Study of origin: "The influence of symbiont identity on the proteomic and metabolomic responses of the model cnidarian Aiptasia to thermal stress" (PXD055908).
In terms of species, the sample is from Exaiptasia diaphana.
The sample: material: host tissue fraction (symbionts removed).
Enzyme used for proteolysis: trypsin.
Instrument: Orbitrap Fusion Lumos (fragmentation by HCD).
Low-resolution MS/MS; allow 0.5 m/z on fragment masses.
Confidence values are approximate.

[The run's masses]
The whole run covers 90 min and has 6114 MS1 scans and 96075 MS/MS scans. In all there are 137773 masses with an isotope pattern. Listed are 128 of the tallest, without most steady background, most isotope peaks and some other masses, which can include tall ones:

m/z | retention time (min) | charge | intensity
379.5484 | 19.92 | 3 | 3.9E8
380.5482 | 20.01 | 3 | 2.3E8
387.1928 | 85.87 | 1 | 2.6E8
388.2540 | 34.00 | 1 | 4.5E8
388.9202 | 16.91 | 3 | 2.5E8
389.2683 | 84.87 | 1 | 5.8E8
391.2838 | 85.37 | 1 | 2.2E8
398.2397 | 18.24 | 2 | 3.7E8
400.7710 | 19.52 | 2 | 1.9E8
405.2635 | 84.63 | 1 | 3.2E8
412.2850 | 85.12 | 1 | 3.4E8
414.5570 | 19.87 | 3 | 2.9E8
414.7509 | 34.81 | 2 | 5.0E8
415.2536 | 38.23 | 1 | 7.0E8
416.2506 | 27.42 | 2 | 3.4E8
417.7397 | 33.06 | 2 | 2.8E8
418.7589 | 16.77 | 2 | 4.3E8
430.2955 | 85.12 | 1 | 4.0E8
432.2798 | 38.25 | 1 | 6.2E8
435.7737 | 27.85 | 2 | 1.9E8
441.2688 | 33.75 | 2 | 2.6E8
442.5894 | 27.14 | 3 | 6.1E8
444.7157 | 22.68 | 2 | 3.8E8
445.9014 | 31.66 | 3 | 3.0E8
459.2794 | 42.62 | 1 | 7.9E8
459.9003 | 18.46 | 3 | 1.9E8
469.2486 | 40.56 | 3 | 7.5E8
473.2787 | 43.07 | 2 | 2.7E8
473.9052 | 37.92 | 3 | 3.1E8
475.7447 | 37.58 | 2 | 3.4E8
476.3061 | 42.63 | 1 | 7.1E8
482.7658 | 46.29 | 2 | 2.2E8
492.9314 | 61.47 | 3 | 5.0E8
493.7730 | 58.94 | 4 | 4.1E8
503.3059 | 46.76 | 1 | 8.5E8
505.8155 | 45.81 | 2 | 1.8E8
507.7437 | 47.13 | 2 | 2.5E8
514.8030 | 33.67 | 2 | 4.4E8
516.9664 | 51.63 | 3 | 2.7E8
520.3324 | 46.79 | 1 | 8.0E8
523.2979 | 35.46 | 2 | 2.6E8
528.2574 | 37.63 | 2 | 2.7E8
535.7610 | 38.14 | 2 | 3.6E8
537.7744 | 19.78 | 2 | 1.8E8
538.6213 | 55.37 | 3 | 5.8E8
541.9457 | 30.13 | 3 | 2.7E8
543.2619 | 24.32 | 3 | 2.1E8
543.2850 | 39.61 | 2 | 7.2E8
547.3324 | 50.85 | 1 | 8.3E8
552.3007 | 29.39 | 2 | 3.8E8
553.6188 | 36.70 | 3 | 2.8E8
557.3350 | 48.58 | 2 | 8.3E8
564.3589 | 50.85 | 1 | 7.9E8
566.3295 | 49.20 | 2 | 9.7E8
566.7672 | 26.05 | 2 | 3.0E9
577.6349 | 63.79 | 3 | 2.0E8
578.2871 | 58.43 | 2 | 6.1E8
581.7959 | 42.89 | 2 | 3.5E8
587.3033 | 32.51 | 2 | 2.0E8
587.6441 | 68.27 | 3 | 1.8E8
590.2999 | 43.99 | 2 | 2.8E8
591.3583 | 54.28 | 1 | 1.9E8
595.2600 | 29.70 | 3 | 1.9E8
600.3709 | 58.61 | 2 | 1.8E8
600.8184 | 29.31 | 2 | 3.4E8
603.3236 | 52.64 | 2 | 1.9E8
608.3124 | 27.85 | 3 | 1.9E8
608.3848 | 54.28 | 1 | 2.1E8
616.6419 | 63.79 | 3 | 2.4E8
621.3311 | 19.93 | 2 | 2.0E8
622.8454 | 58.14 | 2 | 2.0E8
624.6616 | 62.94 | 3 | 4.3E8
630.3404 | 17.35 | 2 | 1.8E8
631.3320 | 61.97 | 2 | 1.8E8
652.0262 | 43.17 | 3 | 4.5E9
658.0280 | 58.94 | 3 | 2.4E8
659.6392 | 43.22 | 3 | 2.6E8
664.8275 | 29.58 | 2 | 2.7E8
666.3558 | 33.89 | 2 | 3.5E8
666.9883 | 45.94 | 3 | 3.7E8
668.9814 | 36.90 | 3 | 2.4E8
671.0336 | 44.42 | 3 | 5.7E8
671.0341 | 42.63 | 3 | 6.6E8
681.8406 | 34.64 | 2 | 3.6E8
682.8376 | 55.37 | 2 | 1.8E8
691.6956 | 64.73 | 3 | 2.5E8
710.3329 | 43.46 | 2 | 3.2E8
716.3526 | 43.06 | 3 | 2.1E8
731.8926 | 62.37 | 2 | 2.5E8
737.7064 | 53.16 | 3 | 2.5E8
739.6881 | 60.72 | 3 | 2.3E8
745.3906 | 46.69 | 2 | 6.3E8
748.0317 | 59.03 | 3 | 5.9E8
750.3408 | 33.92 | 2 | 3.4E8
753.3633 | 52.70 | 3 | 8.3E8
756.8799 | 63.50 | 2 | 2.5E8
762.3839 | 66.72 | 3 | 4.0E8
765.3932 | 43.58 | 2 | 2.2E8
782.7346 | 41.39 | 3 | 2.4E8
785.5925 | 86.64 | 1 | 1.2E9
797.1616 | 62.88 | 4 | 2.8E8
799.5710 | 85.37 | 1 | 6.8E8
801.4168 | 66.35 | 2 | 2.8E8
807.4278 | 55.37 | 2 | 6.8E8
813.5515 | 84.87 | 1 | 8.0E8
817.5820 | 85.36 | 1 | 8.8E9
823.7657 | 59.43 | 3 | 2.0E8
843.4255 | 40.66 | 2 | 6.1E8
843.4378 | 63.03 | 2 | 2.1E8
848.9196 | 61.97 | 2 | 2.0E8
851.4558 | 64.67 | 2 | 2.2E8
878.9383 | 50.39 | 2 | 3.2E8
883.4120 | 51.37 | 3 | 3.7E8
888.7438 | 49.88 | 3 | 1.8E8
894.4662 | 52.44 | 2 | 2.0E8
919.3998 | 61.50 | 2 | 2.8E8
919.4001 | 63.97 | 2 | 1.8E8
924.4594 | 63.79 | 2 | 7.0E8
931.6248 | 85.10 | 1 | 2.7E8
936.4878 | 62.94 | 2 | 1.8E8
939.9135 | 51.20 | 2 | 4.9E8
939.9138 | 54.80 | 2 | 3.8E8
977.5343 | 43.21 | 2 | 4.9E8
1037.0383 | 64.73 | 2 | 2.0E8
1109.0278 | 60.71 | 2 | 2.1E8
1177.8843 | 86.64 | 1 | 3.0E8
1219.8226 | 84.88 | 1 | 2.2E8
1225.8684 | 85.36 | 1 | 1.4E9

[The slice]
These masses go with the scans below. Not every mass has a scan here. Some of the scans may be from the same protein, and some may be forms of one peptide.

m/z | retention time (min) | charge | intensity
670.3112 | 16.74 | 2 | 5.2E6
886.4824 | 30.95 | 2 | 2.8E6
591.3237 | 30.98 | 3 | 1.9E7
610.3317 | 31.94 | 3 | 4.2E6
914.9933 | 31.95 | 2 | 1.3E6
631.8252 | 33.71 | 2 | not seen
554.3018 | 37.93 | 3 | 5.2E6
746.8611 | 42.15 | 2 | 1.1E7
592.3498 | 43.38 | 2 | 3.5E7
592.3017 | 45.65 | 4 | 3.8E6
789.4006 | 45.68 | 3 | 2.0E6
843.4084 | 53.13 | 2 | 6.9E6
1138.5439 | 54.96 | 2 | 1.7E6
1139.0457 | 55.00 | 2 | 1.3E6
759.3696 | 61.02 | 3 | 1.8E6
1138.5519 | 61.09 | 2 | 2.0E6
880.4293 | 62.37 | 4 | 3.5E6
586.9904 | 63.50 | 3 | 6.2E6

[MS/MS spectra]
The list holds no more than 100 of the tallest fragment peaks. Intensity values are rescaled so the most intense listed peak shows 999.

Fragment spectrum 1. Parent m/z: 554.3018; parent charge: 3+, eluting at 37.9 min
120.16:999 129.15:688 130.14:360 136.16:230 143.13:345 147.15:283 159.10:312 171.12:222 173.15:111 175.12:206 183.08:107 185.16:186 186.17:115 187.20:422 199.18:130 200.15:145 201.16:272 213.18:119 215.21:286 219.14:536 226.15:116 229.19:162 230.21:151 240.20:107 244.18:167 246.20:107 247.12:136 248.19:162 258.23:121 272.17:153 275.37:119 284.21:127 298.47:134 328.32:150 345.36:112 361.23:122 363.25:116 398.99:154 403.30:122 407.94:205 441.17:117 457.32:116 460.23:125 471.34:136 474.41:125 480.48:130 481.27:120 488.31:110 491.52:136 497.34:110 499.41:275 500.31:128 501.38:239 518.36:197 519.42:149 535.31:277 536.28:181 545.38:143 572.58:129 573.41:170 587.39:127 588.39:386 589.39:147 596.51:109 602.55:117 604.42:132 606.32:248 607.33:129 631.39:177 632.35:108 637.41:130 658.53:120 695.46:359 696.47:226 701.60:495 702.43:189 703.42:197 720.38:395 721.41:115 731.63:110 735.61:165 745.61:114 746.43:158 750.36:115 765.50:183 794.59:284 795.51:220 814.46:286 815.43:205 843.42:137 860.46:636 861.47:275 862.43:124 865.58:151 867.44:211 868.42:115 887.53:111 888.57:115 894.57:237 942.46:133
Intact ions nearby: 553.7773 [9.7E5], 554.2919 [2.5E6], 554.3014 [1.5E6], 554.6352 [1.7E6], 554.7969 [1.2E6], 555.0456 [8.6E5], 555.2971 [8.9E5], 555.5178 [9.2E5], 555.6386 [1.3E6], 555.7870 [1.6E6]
Interpreted peaks: immonium F = 120.16; y(1)-H2O = 129.15; a(2) = 143.13; y(1) = 147.15; b(2) = 171.12; a(3) = 244.18; y(2) = 248.19; b(3) = 272.17; y(3) = 363.25; y(4)-H2O = 460.23; b(5) = 499.41; y(5) = 535.31; b(6) = 596.51; y(6) = 606.32; y(6) M+1 = 607.33; y(12)^2 = 631.39; b(7) or y(13)^2 = 695.46; y(7) = 720.38; y(7) M+1 = 721.41; b(8) = 794.59; y(8) = 867.44; y(8) M+1 = 868.42
Likeliest peptide: GITKVPVVFNAGDDTK
Chance of being right: 0.99

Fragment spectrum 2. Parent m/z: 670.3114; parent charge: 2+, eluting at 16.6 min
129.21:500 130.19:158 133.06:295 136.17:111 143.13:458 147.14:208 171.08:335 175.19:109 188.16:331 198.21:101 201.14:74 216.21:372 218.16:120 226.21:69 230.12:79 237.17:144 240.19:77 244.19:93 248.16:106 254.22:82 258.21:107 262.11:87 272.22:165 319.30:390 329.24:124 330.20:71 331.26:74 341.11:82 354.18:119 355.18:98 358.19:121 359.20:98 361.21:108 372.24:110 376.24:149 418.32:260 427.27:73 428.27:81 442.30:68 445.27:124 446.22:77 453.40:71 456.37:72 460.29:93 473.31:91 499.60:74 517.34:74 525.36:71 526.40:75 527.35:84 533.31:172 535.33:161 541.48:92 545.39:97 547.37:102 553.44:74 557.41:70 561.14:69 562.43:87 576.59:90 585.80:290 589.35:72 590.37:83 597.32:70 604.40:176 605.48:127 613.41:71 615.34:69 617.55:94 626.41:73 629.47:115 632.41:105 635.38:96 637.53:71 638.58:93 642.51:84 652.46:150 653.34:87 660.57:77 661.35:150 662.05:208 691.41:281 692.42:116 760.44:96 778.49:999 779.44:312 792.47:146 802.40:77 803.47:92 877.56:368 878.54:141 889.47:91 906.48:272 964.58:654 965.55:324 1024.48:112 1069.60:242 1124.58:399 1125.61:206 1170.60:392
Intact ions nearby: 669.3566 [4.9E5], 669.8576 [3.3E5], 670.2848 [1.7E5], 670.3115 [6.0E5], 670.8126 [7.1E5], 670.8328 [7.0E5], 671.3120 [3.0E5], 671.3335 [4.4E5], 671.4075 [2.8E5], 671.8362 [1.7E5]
Interpreted peaks: y(1)-H2O = 129.21; y(1) = 147.14; a(2) = 188.16; b(2)-H2O = 198.21; y(2)-NH3 = 201.14; b(2) = 216.21; y(2) = 218.16; y(3) = 319.30; b(3)-H2O = 358.19; b(3) = 376.24; y(4) = 418.32; b(4)-H2O = 445.27; y(5) = 533.31; b(5) = 562.43; y(6) = 604.40; y(12)^2 = 613.41; prec-H2O^2 = 661.35; y(7) = 691.41; y(7) M+1 = 692.42; y(8)-H2O = 760.44; y(8) = 778.49; y(8) M+1 = 779.44; y(9) = 877.56; y(9) M+1 = 878.54; y(10) = 964.58; y(10) M+1 = 965.55; y(11) = 1124.58; y(11) M+1 = 1125.61
Likeliest peptide: NTC[Carbamidomethyl]SVSSADVTAK
Chance of being right: 0.99

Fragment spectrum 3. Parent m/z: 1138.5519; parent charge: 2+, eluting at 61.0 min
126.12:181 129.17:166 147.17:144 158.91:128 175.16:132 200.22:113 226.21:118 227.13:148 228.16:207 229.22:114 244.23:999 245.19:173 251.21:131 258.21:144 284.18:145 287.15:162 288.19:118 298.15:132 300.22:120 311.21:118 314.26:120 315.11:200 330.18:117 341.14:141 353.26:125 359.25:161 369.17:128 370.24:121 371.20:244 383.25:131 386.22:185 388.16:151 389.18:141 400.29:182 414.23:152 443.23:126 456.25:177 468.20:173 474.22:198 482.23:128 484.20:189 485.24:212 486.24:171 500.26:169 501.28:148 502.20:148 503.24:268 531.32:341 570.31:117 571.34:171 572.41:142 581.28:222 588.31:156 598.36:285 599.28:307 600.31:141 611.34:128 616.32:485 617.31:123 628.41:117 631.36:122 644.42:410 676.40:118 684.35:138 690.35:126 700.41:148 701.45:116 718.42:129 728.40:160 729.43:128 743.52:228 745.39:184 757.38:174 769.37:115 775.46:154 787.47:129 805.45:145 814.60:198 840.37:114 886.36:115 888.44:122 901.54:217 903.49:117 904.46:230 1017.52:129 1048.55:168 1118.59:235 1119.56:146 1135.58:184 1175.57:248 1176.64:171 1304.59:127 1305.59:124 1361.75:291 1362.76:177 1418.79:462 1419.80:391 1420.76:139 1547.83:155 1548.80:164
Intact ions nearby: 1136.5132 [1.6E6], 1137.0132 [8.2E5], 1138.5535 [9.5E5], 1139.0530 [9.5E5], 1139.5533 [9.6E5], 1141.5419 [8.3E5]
Interpreted peaks: y(1)-H2O = 129.17; y(1) = 147.17; a(2) = 200.22; y(2)-H2O = 226.21; b(2) = 228.16; y(2) = 244.23; y(3) = 359.25; b(4)-NH3 = 383.25; b(4) = 400.29; b(5)-NH3 = 484.20; b(5) = 501.28; y(5) = 531.32; a(6) = 588.31; b(6)-H2O = 598.36; b(6)-NH3 = 599.28; b(6)-NH3 M+1 = 600.31; b(6) = 616.32; b(6) M+1 = 617.31; y(6) = 644.42; b(7) = 729.43; y(7) = 743.52; y(8) = 814.60; b(8)-H2O = 840.37; y(9) = 901.54; y(10) = 1048.55; y(11)-NH3 = 1118.59; y(11)-NH3 M+1 = 1119.56; y(11) = 1135.58; y(13) = 1361.75; y(13) M+1 = 1362.76; y(14) = 1418.79; y(14) M+1 = 1419.80; y(15) = 1547.83; y(15) M+1 = 1548.80
Likeliest peptide: INGDTDIEGPESFSAVITADPK
Chance of being right: 0.99

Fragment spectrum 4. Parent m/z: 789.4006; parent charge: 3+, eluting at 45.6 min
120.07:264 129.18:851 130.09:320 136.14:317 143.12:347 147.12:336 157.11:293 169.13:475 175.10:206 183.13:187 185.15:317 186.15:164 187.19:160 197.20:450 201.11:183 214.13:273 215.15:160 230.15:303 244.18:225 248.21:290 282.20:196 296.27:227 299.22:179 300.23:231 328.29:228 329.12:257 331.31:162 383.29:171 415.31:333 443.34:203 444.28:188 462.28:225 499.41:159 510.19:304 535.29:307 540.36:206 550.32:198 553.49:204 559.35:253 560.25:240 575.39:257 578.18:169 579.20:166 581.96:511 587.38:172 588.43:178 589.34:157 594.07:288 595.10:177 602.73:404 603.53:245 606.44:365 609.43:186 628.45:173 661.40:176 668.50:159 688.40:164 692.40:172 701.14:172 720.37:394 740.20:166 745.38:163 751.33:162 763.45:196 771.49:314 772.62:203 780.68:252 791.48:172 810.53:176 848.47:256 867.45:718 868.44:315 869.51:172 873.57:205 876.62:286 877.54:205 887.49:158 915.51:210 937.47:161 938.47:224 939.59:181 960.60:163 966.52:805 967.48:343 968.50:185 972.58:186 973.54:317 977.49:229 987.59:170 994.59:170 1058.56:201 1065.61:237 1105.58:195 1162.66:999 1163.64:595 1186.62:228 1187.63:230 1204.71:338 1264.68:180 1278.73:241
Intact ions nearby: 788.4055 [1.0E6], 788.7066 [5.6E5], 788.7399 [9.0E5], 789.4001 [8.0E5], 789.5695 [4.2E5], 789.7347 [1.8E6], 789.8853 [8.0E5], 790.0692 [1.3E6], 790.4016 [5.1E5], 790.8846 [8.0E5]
Relative to scan 1, this peptide measures about 705.30 Da heavier. Shared peaks include that scan's y(1), y(2), y(5), y(6), y(7) and y(8). Shifted by that mass: that scan's b(3) to 977.49 (b(9) here), b(5) to 1204.71 (b(11) here).
Interpreted peaks: immonium F = 120.07; y(1)-H2O = 129.18; immonium Y = 136.14; y(1) = 147.12; a(2) = 157.11; b(2) = 185.15; y(2) = 248.21; b(3)-H2O = 282.20; b(3) = 300.23; b(4) = 415.31; y(5) = 535.29; b(10)^2 = 553.49; b(5) = 578.18; y(11)^2 = 581.96; b(11)^2 = 602.73; y(6) = 606.44; b(6)-H2O = 688.40; b(13)^2 = 701.14; y(7) = 720.37; b(7)-H2O = 745.38; b(7) = 763.45; a(8) = 848.47; y(8) = 867.45; y(8) M+1 = 868.44; y(9) = 966.52; y(9) M+1 = 967.48; b(9) = 977.49; y(10) = 1065.61; b(10) = 1105.58; y(11) = 1162.66; y(11) M+1 = 1163.64; b(11)-H2O = 1186.62; b(11) = 1204.71
Likeliest peptide: SPDDYKGITKVPVVFNAGDDTK
Chance of being right: 0.99

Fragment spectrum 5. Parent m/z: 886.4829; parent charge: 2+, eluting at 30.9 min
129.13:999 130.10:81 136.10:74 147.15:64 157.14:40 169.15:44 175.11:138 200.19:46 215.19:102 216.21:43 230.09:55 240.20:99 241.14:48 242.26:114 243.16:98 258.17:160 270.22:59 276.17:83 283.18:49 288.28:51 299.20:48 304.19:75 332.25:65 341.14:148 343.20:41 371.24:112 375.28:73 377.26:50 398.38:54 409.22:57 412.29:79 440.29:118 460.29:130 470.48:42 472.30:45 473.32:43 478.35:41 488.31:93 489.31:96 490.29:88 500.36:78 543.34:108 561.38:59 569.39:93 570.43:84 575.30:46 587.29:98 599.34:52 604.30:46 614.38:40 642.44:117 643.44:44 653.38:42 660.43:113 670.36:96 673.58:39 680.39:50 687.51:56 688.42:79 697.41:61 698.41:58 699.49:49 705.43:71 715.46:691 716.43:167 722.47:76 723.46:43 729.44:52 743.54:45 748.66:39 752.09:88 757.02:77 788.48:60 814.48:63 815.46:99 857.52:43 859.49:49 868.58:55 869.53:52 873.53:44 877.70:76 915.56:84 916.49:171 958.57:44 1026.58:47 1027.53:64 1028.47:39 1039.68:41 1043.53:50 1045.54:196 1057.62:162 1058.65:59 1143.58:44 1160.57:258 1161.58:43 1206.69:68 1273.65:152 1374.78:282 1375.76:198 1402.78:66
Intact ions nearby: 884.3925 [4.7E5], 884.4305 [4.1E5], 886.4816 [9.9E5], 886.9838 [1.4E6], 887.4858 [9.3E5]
Interpreted peaks: a(2) = 129.13; immonium Y = 136.10; y(1) = 147.15; b(2) = 157.14; a(3) = 242.26; y(2)-H2O = 258.17; b(3) = 270.22; y(2) = 276.17; y(3) = 375.28; b(4) = 398.38; y(4)-NH3 = 472.30; b(5)-NH3 = 478.35; y(4) = 489.31; b(12)^2 = 642.44; y(6)-H2O = 697.41; y(6) = 715.46; y(6) M+1 = 716.43; b(7) = 729.44; y(13)^2 = 752.09; y(7) = 814.48; b(8) = 857.52; y(8) = 915.56; b(9) = 958.57; y(9)-NH3 = 1026.58; b(10)-H2O = 1039.68; y(9) = 1043.53; b(10) = 1057.62; b(10) M+1 = 1058.65; y(10) = 1206.69; y(12) = 1374.78; y(12) M+1 = 1375.76
Likeliest peptide: VGLKPAYQTVPENVEK
Chance of being right: 0.99

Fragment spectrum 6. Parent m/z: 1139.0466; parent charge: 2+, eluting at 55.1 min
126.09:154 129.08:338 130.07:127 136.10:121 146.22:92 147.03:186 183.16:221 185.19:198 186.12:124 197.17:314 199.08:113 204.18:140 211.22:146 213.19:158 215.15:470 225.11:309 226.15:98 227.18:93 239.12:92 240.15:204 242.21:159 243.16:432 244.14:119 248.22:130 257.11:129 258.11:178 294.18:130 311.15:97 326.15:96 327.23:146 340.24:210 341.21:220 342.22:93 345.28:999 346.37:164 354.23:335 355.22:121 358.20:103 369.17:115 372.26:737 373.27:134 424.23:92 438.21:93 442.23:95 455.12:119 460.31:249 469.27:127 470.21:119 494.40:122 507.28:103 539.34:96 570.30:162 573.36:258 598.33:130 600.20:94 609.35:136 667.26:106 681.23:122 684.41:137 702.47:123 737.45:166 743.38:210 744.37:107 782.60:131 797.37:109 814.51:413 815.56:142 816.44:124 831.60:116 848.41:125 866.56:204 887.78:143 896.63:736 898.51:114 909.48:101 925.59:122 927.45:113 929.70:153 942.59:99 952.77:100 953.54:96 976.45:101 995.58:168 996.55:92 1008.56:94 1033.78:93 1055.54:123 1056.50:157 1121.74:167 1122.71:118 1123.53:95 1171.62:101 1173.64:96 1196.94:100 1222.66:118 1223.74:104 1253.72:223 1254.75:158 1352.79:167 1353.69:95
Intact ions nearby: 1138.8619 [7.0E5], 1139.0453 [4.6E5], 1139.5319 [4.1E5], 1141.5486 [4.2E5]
Interpreted peaks: y(1)-H2O = 129.08; a(2) = 215.15; b(2)-H2O = 225.11; b(2) = 243.16; y(2) = 294.18; b(3)-H2O = 354.23; b(3) = 372.26; b(3) M+1 = 373.27; y(4) = 494.40; y(5) = 609.35; y(6) = 737.45; y(7) = 866.56; y(15)^2 = 896.63; y(8) = 995.58; y(8) M+1 = 996.55; y(10) = 1222.66; y(10) M+1 = 1223.74
Likeliest peptide: EIEIPIEDDNIEEKDEAFK at M+1
Chance of being right: 0.99

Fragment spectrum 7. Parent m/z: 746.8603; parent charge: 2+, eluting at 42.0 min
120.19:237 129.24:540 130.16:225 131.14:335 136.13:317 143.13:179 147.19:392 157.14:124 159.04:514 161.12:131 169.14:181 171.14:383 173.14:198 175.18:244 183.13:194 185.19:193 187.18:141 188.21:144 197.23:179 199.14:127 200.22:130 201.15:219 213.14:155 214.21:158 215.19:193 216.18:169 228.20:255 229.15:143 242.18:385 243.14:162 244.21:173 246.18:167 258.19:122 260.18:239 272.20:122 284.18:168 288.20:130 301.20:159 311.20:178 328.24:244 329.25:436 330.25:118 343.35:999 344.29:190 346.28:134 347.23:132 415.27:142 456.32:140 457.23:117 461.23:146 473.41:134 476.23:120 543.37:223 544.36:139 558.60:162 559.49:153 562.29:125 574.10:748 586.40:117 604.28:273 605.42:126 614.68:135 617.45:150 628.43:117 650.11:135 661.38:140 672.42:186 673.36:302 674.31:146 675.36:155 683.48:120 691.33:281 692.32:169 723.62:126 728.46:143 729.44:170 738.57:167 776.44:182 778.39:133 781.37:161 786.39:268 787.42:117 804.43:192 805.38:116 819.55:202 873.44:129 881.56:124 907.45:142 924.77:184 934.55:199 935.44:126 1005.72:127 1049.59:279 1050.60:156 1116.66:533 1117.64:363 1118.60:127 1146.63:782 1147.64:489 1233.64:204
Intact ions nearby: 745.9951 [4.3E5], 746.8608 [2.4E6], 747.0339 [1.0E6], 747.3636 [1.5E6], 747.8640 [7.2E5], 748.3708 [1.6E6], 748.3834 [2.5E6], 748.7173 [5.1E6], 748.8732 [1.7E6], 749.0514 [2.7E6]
Interpreted peaks: immonium F = 120.19; y(1)-H2O = 129.24; a(2) = 131.14; y(1) = 147.19; b(2) = 159.04; y(2)-H2O = 228.20; b(3)-H2O = 242.18; y(2) = 246.18; b(3) = 260.18; b(4)-H2O = 329.25; y(3) = 343.35; b(4) = 347.23; y(4) = 456.32; y(5) = 543.37; y(10)^2 = 574.10; y(11)^2 = 617.45; y(6) = 672.42; y(7) = 819.55; y(8) = 934.55; y(8) M+1 = 935.44; y(9) = 1049.59; y(9) M+1 = 1050.60; y(10) = 1146.63; y(10) M+1 = 1147.64; y(11) = 1233.64
Likeliest peptide: SATSPDDFESIPVK
Chance of being right: 0.99

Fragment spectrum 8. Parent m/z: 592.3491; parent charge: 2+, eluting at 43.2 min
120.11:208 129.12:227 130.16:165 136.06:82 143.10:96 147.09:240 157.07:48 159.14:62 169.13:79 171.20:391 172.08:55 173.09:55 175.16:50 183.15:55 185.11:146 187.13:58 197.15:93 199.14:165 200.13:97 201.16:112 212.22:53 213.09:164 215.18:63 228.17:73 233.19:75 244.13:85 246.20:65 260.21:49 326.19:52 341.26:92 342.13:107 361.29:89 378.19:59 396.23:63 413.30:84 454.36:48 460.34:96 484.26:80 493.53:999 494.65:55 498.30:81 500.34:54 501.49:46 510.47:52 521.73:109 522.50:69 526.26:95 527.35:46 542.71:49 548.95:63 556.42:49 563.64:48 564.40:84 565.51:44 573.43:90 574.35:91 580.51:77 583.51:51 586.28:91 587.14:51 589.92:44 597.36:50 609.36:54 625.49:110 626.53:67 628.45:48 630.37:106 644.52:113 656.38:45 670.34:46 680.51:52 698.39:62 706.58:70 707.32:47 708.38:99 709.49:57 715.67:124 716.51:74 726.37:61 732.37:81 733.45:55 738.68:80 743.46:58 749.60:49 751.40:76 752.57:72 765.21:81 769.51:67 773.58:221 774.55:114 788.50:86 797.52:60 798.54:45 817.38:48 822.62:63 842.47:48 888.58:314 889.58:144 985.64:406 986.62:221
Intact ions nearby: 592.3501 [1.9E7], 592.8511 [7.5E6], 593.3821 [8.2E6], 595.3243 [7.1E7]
Interpreted peaks: y(1)-H2O = 129.12; y(1) = 147.09; a(2) = 171.20; b(2) = 199.14; y(2) = 260.21; y(3) = 361.29; y(4) = 460.34; y(9)^2 = 493.53; y(5)-NH3 = 556.42; y(5) = 573.43; y(6) = 644.52; y(7) = 773.58; y(7) M+1 = 774.55; y(8) = 888.58; y(8) M+1 = 889.58; y(9) = 985.64; y(9) M+1 = 986.62
Likeliest peptide: VVPDEALVTIK
Chance of being right: 0.99

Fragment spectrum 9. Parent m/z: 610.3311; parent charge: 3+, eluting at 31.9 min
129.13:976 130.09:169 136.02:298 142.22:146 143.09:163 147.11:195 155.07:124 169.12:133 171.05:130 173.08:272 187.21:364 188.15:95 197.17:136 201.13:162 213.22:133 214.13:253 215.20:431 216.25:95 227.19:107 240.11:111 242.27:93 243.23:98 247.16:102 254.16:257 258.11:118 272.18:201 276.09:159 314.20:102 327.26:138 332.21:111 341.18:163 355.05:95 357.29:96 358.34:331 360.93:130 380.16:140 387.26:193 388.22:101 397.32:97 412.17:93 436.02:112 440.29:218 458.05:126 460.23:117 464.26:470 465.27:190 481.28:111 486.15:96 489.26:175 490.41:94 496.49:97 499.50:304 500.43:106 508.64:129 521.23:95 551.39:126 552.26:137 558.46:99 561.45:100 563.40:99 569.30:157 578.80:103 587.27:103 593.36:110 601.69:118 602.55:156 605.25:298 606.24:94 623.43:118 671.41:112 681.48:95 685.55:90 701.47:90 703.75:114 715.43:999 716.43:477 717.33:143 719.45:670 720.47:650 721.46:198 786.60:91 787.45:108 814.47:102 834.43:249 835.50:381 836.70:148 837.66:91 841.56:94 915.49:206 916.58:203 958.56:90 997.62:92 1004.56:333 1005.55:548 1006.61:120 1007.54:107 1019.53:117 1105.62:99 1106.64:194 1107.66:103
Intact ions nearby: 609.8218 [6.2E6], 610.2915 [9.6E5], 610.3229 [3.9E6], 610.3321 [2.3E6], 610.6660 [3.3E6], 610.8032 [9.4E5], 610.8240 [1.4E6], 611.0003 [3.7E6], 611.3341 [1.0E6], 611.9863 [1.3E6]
Compared with scan 5, the neutral mass is about 57.02 Da heavier. Shared peaks include that scan's y(1), y(2), y(4), y(6), y(7) and y(8). Moved by the same mass: scan 5's b(2) to 214.13, b(3) to 327.26, b(7) to 786.60.
Interpreted peaks: a(1) or y(1)-H2O = 129.13; immonium Y = 136.02; y(1) = 147.11; b(2) = 214.13; y(2) = 276.09; b(3) = 327.26; y(6)^2 = 358.34; y(4) = 489.26; b(9)-H2O^2 = 499.50; b(9)^2 = 508.64; b(5) = 552.26; b(6) = 623.43; y(6) = 715.43; y(6) M+1 = 716.43; b(7) = 786.60; y(7) = 814.47; y(8) = 915.49
Likeliest peptide: [Carbamidomethyl]-VGLKPAYQTVPENVEK
Chance of being right: 0.90

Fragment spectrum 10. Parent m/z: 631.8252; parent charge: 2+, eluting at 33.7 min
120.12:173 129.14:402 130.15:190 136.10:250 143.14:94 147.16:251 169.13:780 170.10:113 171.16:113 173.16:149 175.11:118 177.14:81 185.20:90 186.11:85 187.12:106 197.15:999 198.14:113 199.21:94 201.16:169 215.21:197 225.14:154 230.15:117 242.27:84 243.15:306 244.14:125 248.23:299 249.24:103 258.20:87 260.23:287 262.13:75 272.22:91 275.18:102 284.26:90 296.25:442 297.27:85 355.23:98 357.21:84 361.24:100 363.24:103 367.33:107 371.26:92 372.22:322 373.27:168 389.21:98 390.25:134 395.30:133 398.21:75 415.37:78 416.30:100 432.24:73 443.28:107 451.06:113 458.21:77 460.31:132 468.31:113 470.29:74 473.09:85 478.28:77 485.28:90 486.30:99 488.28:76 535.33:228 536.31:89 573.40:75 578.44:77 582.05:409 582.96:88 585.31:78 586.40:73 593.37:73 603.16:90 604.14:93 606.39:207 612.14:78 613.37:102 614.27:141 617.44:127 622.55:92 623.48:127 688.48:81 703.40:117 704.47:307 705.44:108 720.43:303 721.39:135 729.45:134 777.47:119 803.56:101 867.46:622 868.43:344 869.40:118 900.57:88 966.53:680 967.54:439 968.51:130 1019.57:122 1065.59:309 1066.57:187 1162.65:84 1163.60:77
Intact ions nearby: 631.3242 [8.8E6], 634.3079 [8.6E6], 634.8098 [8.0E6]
Interpreted peaks: immonium F = 120.12; y(1)-H2O = 129.14; y(1) = 147.16; a(2) = 169.13; b(2) = 197.15; y(2) = 248.23; b(3) = 296.25; y(3) = 363.24; a(4) = 367.33; b(4) = 395.30; y(4)-H2O = 460.31; y(4) = 478.28; y(5) = 535.33; y(5) M+1 = 536.31; y(11)^2 = 582.05; y(6) = 606.39; prec-H2O^2 = 622.55; y(7)-NH3 = 703.40; y(7) = 720.43; y(7) M+1 = 721.39; y(8) = 867.46; y(8) M+1 = 868.43; y(9) = 966.53; y(9) M+1 = 967.54; y(10) = 1065.59; y(10) M+1 = 1066.57; y(11) = 1162.65; y(11) M+1 = 1163.60
Likeliest peptide: VPVVFNAGDDTK at M+1
Chance of being right: 0.99

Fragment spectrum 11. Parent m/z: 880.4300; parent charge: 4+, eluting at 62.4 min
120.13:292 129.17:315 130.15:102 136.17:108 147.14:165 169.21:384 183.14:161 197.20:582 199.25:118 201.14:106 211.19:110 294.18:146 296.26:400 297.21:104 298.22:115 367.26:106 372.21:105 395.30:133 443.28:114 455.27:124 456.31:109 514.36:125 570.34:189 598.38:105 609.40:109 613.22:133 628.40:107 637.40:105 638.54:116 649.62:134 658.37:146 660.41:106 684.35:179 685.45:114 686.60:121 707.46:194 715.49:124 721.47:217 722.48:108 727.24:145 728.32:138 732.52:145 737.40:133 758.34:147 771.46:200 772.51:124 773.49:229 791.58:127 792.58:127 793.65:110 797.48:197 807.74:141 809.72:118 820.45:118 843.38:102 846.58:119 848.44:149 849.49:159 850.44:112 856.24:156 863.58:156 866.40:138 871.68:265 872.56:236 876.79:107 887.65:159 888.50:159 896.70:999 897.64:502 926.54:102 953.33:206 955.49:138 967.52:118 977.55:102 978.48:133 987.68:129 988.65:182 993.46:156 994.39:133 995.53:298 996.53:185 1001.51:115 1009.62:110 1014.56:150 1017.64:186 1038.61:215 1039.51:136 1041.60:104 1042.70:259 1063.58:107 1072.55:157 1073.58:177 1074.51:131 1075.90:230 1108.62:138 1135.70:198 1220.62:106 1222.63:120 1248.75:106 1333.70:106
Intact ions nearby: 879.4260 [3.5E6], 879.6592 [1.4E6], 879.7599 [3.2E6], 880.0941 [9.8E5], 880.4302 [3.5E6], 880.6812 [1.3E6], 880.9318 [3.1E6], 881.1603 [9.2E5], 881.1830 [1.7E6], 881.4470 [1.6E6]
Interpreted peaks: immonium F = 120.13; y(1)-H2O = 129.17; y(1) = 147.14; a(2) = 169.21; b(2) = 197.20; y(2) = 294.18; b(3) = 296.26; b(4) = 395.30; y(5) = 609.40; y(6) = 737.40; y(7)-NH3 = 849.49; y(7)-NH3 M+1 = 850.44; y(7) = 866.40; y(15)^2 = 896.70; y(16)^2 = 953.33; y(8)-H2O = 977.55; y(8) = 995.53; b(10) = 1014.56; y(17)^2 = 1017.64; y(9) = 1108.62; y(10) = 1222.63
Likeliest peptide: VPVVFNAGDDTKEIEIPIEDDNIEEKDEAFK
Chance of being right: 0.99

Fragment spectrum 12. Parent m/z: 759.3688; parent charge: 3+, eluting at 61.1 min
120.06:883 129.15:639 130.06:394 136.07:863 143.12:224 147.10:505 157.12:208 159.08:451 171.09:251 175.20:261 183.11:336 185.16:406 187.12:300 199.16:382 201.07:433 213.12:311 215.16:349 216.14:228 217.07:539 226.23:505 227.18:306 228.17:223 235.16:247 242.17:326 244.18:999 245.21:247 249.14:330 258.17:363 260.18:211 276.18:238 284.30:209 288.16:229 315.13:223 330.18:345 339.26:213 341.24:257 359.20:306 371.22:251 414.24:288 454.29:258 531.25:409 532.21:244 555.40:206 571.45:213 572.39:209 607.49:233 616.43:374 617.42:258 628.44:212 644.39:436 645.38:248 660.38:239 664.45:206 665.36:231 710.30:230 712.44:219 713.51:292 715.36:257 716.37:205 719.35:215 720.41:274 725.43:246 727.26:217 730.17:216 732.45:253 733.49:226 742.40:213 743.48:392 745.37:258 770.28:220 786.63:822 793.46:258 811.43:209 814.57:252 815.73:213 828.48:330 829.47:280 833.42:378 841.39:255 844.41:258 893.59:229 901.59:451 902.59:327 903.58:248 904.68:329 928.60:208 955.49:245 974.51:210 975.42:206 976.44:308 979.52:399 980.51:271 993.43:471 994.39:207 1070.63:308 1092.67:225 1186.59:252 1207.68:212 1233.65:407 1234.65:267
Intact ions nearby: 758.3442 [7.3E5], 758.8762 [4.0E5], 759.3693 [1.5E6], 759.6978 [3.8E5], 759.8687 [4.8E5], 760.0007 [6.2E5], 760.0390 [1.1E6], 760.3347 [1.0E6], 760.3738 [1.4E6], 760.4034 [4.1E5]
The same neutral mass as scan 3, in a different charge state and at about the same time. Shared peaks include that scan's y(1), y(2), y(3), y(5), y(6), y(7), y(8) and y(9).
Interpreted peaks: immonium F = 120.06; y(1)-H2O = 129.15; y(1) = 147.10; y(2)-H2O = 226.23; y(2) = 244.18; y(3)-H2O = 341.24; y(3) = 359.20; y(5) = 531.25; b(11)^2 = 571.45; b(6) = 616.43; y(6) = 644.39; y(7)-H2O = 725.43; y(7) = 743.48; y(8) = 814.57; b(8)-NH3 = 841.39; y(9) = 901.59; y(9) M+1 = 902.59
Likeliest peptide: INGDTDIEGPESFSAVITADPK
Chance of being right: 0.99

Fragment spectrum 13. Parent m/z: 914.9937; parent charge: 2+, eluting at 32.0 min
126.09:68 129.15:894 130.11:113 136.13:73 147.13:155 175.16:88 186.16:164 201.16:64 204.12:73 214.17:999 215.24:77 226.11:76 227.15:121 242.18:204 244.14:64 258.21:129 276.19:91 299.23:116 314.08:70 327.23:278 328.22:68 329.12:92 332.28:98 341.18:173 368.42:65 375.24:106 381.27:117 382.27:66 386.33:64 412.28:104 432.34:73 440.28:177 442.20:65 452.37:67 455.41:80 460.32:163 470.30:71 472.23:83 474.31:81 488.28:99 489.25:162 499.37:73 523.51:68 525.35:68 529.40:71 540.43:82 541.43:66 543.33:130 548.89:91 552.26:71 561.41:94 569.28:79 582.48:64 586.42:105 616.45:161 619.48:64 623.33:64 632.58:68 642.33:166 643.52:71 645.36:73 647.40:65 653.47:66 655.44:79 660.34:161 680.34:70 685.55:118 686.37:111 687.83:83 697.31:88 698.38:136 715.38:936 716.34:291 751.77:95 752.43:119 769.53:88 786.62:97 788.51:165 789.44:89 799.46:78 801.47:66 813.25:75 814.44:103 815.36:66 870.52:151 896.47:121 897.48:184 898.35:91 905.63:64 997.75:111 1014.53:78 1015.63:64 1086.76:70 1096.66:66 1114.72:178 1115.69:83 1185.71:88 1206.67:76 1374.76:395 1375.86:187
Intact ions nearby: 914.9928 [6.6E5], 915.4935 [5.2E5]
The same neutral mass as scan 9, at another charge and at about the same time. Recurring here: that scan's b(3), b(5), b(6), y(1), y(2), y(4), y(6) and y(7).
Interpreted peaks: a(1) = 129.15; immonium Y = 136.13; y(1) = 147.13; a(2) = 186.16; b(2) = 214.17; y(2)-H2O = 258.21; y(2) = 276.19; a(3) = 299.23; b(3) = 327.23; y(3) = 375.24; b(4) = 455.41; y(4)-NH3 = 472.23; y(4) = 489.25; b(5) = 552.26; b(6) = 623.33; y(12)^2 = 687.83; y(6)-NH3 = 698.38; y(6) = 715.38; y(6) M+1 = 716.34; b(7)-NH3 = 769.53; y(7) = 814.44; y(7) M+1 = 815.36; b(8)-H2O = 896.47; b(8)-NH3 or y(8)-H2O = 897.48; b(10)-H2O = 1096.66; b(10) = 1114.72; b(10) M+1 = 1115.69; y(10) = 1206.67; y(12) = 1374.76; y(12) M+1 = 1375.86
Likeliest peptide: [Carbamidomethyl]-VGLKPAYQTVPENVEK
Chance of being right: 0.70

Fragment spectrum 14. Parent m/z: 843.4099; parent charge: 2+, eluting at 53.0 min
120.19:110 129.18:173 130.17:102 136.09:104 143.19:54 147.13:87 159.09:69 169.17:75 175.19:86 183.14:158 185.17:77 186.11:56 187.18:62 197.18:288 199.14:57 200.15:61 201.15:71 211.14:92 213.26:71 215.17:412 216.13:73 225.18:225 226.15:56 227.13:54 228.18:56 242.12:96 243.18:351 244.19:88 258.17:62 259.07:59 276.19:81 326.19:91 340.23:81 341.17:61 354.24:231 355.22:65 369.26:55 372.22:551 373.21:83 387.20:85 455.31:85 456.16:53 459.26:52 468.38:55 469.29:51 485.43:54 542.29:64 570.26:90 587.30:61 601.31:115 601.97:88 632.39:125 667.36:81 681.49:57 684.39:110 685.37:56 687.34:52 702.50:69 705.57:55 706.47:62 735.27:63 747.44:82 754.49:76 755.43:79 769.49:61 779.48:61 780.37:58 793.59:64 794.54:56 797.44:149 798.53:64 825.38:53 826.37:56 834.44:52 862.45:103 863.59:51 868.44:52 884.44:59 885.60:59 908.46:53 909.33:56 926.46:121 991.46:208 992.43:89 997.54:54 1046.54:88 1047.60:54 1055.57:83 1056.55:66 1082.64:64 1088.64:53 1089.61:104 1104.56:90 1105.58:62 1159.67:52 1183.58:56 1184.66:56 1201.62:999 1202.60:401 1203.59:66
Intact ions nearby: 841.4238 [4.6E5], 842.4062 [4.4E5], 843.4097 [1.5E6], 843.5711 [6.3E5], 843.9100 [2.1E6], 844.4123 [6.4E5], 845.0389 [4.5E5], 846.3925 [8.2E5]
Interpreted peaks: y(1)-H2O = 129.18; y(1) = 147.13; a(2) = 215.17; b(2)-H2O = 225.18; b(2) = 243.18; y(2)-H2O = 258.17; y(2) = 276.19; b(3)-H2O = 354.24; b(3) = 372.22; b(3) M+1 = 373.21; y(3)-H2O = 387.20; b(4) = 485.43; y(10)^2 = 601.31; y(5) = 632.39; a(6) = 667.36; y(6) = 747.44; prec-H2O^2 = 834.44; y(7) = 862.45; y(7) M+1 = 863.59; y(8) = 991.46; y(8) M+1 = 992.43; y(9) = 1104.56; y(9) M+1 = 1105.58; y(10)-H2O = 1183.58; y(10) = 1201.62; y(10) M+1 = 1202.60
Likeliest peptide: EIEIPIEDDNIEEK
Chance of being right: 0.99

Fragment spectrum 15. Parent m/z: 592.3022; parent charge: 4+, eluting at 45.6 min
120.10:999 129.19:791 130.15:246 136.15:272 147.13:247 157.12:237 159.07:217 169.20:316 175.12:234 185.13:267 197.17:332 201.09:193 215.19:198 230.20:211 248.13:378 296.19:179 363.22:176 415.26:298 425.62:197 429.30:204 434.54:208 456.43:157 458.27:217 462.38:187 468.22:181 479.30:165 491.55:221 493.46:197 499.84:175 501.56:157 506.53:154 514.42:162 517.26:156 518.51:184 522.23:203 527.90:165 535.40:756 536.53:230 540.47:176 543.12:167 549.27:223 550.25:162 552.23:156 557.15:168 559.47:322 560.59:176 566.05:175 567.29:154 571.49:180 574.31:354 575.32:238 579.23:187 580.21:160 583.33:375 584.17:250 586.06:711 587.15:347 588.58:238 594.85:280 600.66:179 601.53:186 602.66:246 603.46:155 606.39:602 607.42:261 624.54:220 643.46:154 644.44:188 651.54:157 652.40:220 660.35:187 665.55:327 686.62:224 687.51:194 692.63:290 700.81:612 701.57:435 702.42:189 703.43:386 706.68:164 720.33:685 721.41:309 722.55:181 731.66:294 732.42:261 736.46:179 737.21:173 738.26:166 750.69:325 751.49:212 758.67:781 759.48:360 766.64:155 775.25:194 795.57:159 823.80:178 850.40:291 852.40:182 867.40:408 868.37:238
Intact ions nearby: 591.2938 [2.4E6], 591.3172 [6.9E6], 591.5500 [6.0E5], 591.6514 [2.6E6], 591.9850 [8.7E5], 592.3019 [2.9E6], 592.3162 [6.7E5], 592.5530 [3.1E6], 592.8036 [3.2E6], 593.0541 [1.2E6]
The same neutral mass as scan 4, in a different charge state and at about the same time. Shared peaks include scan 4's b(4), b(13)^2, y(1), y(2), y(5), y(6), y(7) and y(8).
Interpreted peaks: immonium F = 120.10; y(1)-H2O = 129.19; immonium Y = 136.15; y(1) = 147.13; a(2) = 157.12; b(2) = 185.13; y(2) = 248.13; y(3) = 363.22; b(4) = 415.26; y(5) = 535.40; y(5) M+1 = 536.53; y(6) = 606.39; y(6) M+1 = 607.42; b(12)^2 or y(18)^3 = 651.54; b(13)^2 = 700.81; y(7) = 720.33; y(7) M+1 = 721.41; b(14)^2 = 750.69; y(8) = 867.40; y(8) M+1 = 868.37
Likeliest peptide: SPDDYKGITKVPVVFNAGDDTK
Chance of being right: 0.99

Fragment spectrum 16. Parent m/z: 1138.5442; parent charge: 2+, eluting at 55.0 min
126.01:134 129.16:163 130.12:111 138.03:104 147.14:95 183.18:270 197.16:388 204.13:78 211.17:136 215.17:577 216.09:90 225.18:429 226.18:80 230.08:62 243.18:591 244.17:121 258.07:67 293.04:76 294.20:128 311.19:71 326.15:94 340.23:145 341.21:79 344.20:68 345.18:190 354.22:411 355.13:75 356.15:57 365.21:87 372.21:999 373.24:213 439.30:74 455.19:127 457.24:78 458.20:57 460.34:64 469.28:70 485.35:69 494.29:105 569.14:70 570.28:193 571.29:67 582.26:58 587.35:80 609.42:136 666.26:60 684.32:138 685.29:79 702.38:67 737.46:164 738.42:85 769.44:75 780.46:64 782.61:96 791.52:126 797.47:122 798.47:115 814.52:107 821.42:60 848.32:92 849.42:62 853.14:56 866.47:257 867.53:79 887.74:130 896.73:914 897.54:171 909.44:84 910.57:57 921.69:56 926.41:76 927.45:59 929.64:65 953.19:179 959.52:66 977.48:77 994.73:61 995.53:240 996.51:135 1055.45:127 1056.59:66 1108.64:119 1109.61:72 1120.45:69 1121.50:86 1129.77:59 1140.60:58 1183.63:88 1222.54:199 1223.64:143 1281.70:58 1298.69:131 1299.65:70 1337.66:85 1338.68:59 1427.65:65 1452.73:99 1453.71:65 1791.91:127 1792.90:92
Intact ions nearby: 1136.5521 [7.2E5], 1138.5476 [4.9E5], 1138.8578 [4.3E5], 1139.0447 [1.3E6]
Relative to scan 14, this peptide measures about 590.27 Da heavier. Shared peaks include that scan's b(2), b(3), b(4) and y(1). Moved by the same mass: that scan's y(2) to 866.47 (y(7) here), y(5) to 1222.54 (y(10) here), y(6) to 1337.66 (y(11) here), y(7) to 1452.73 (y(12) here), y(10) to 1791.91 (y(15) here).
Interpreted peaks: y(1)-H2O = 129.16; y(1) = 147.14; a(2) = 215.17; b(2)-H2O = 225.18; b(2) = 243.18; y(2) = 294.20; a(3) = 344.20; b(3)-H2O = 354.22; b(3)-H2O M+1 = 355.13; y(3) = 365.21; b(3) = 372.21; b(3) M+1 = 373.24; a(4) = 457.24; b(4) = 485.35; y(4) = 494.29; b(5) = 582.26; y(5) = 609.42; y(6) = 737.46; y(6) M+1 = 738.42; y(13)-H2O^2 = 782.61; y(13)^2 = 791.52; y(7) = 866.47; y(7) M+1 = 867.53; y(15)^2 = 896.73; y(16)^2 = 953.19; y(8)-H2O = 977.48; y(8) = 995.53; y(8) M+1 = 996.51; y(9) = 1108.64; y(9) M+1 = 1109.61; prec-H2O^2 = 1129.77; a(10) = 1140.60; y(10) = 1222.54; y(10) M+1 = 1223.64; b(11) = 1281.70; y(11) = 1337.66; y(11) M+1 = 1338.68; y(12) = 1452.73; y(12) M+1 = 1453.71; y(15) = 1791.91; y(15) M+1 = 1792.90
Likeliest peptide: EIEIPIEDDNIEEKDEAFK
Chance of being right: 0.99

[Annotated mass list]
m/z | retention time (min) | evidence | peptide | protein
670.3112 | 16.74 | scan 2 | NTC[Carbamidomethyl]SVSSADVTAK | Calx-beta domain-containing protein (A0A913YH66)
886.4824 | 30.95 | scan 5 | VGLKPAYQTVPENVEK | Calx-beta domain-containing protein (A0A913YH66)
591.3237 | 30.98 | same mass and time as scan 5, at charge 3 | VGLKPAYQTVPENVEK | Calx-beta domain-containing protein (A0A913YH66)
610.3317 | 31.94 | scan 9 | [Carbamidomethyl]-VGLKPAYQTVPENVEK | Calx-beta domain-containing protein (A0A913YH66)
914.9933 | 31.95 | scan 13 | [Carbamidomethyl]-VGLKPAYQTVPENVEK (uncertain) | Calx-beta domain-containing protein (A0A913YH66), if the peptide is right
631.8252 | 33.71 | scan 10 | VPVVFNAGDDTK at M+1 | Calx-beta domain-containing protein (A0A913YH66)
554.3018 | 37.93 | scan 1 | GITKVPVVFNAGDDTK | Calx-beta domain-containing protein (A0A913YH66)
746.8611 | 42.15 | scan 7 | SATSPDDFESIPVK | Calx-beta domain-containing protein (A0A913YH66)
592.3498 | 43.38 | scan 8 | VVPDEALVTIK | Calx-beta domain-containing protein (A0A913YH66)
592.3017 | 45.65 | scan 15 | SPDDYKGITKVPVVFNAGDDTK | Calx-beta domain-containing protein (A0A913YH66)
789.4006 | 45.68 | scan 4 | SPDDYKGITKVPVVFNAGDDTK | Calx-beta domain-containing protein (A0A913YH66)
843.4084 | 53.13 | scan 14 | EIEIPIEDDNIEEK | Calx-beta domain-containing protein (A0A913YH66)
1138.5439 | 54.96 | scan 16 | EIEIPIEDDNIEEKDEAFK | Calx-beta domain-containing protein (A0A913YH66)
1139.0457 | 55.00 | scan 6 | EIEIPIEDDNIEEKDEAFK at M+1 | Calx-beta domain-containing protein (A0A913YH66)
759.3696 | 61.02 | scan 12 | INGDTDIEGPESFSAVITADPK | Calx-beta domain-containing protein (A0A913YH66)
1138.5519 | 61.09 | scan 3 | INGDTDIEGPESFSAVITADPK | Calx-beta domain-containing protein (A0A913YH66)
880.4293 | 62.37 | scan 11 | VPVVFNAGDDTKEIEIPIEDDNIEEKDEAFK | Calx-beta domain-containing protein (A0A913YH66)
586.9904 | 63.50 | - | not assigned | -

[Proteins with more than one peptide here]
- Scans 1, 2, 3, 4, 5, 6, 7, 8, 9, 10, 11, 12, 14, 15 and 16: 11 peptides of Calx-beta domain-containing protein (A0A913YH66). These scans cover residues 179-200, 250-303, 316-326, 389-404 and 429-442 of its 1073 residues. Scan 13 may belong here too.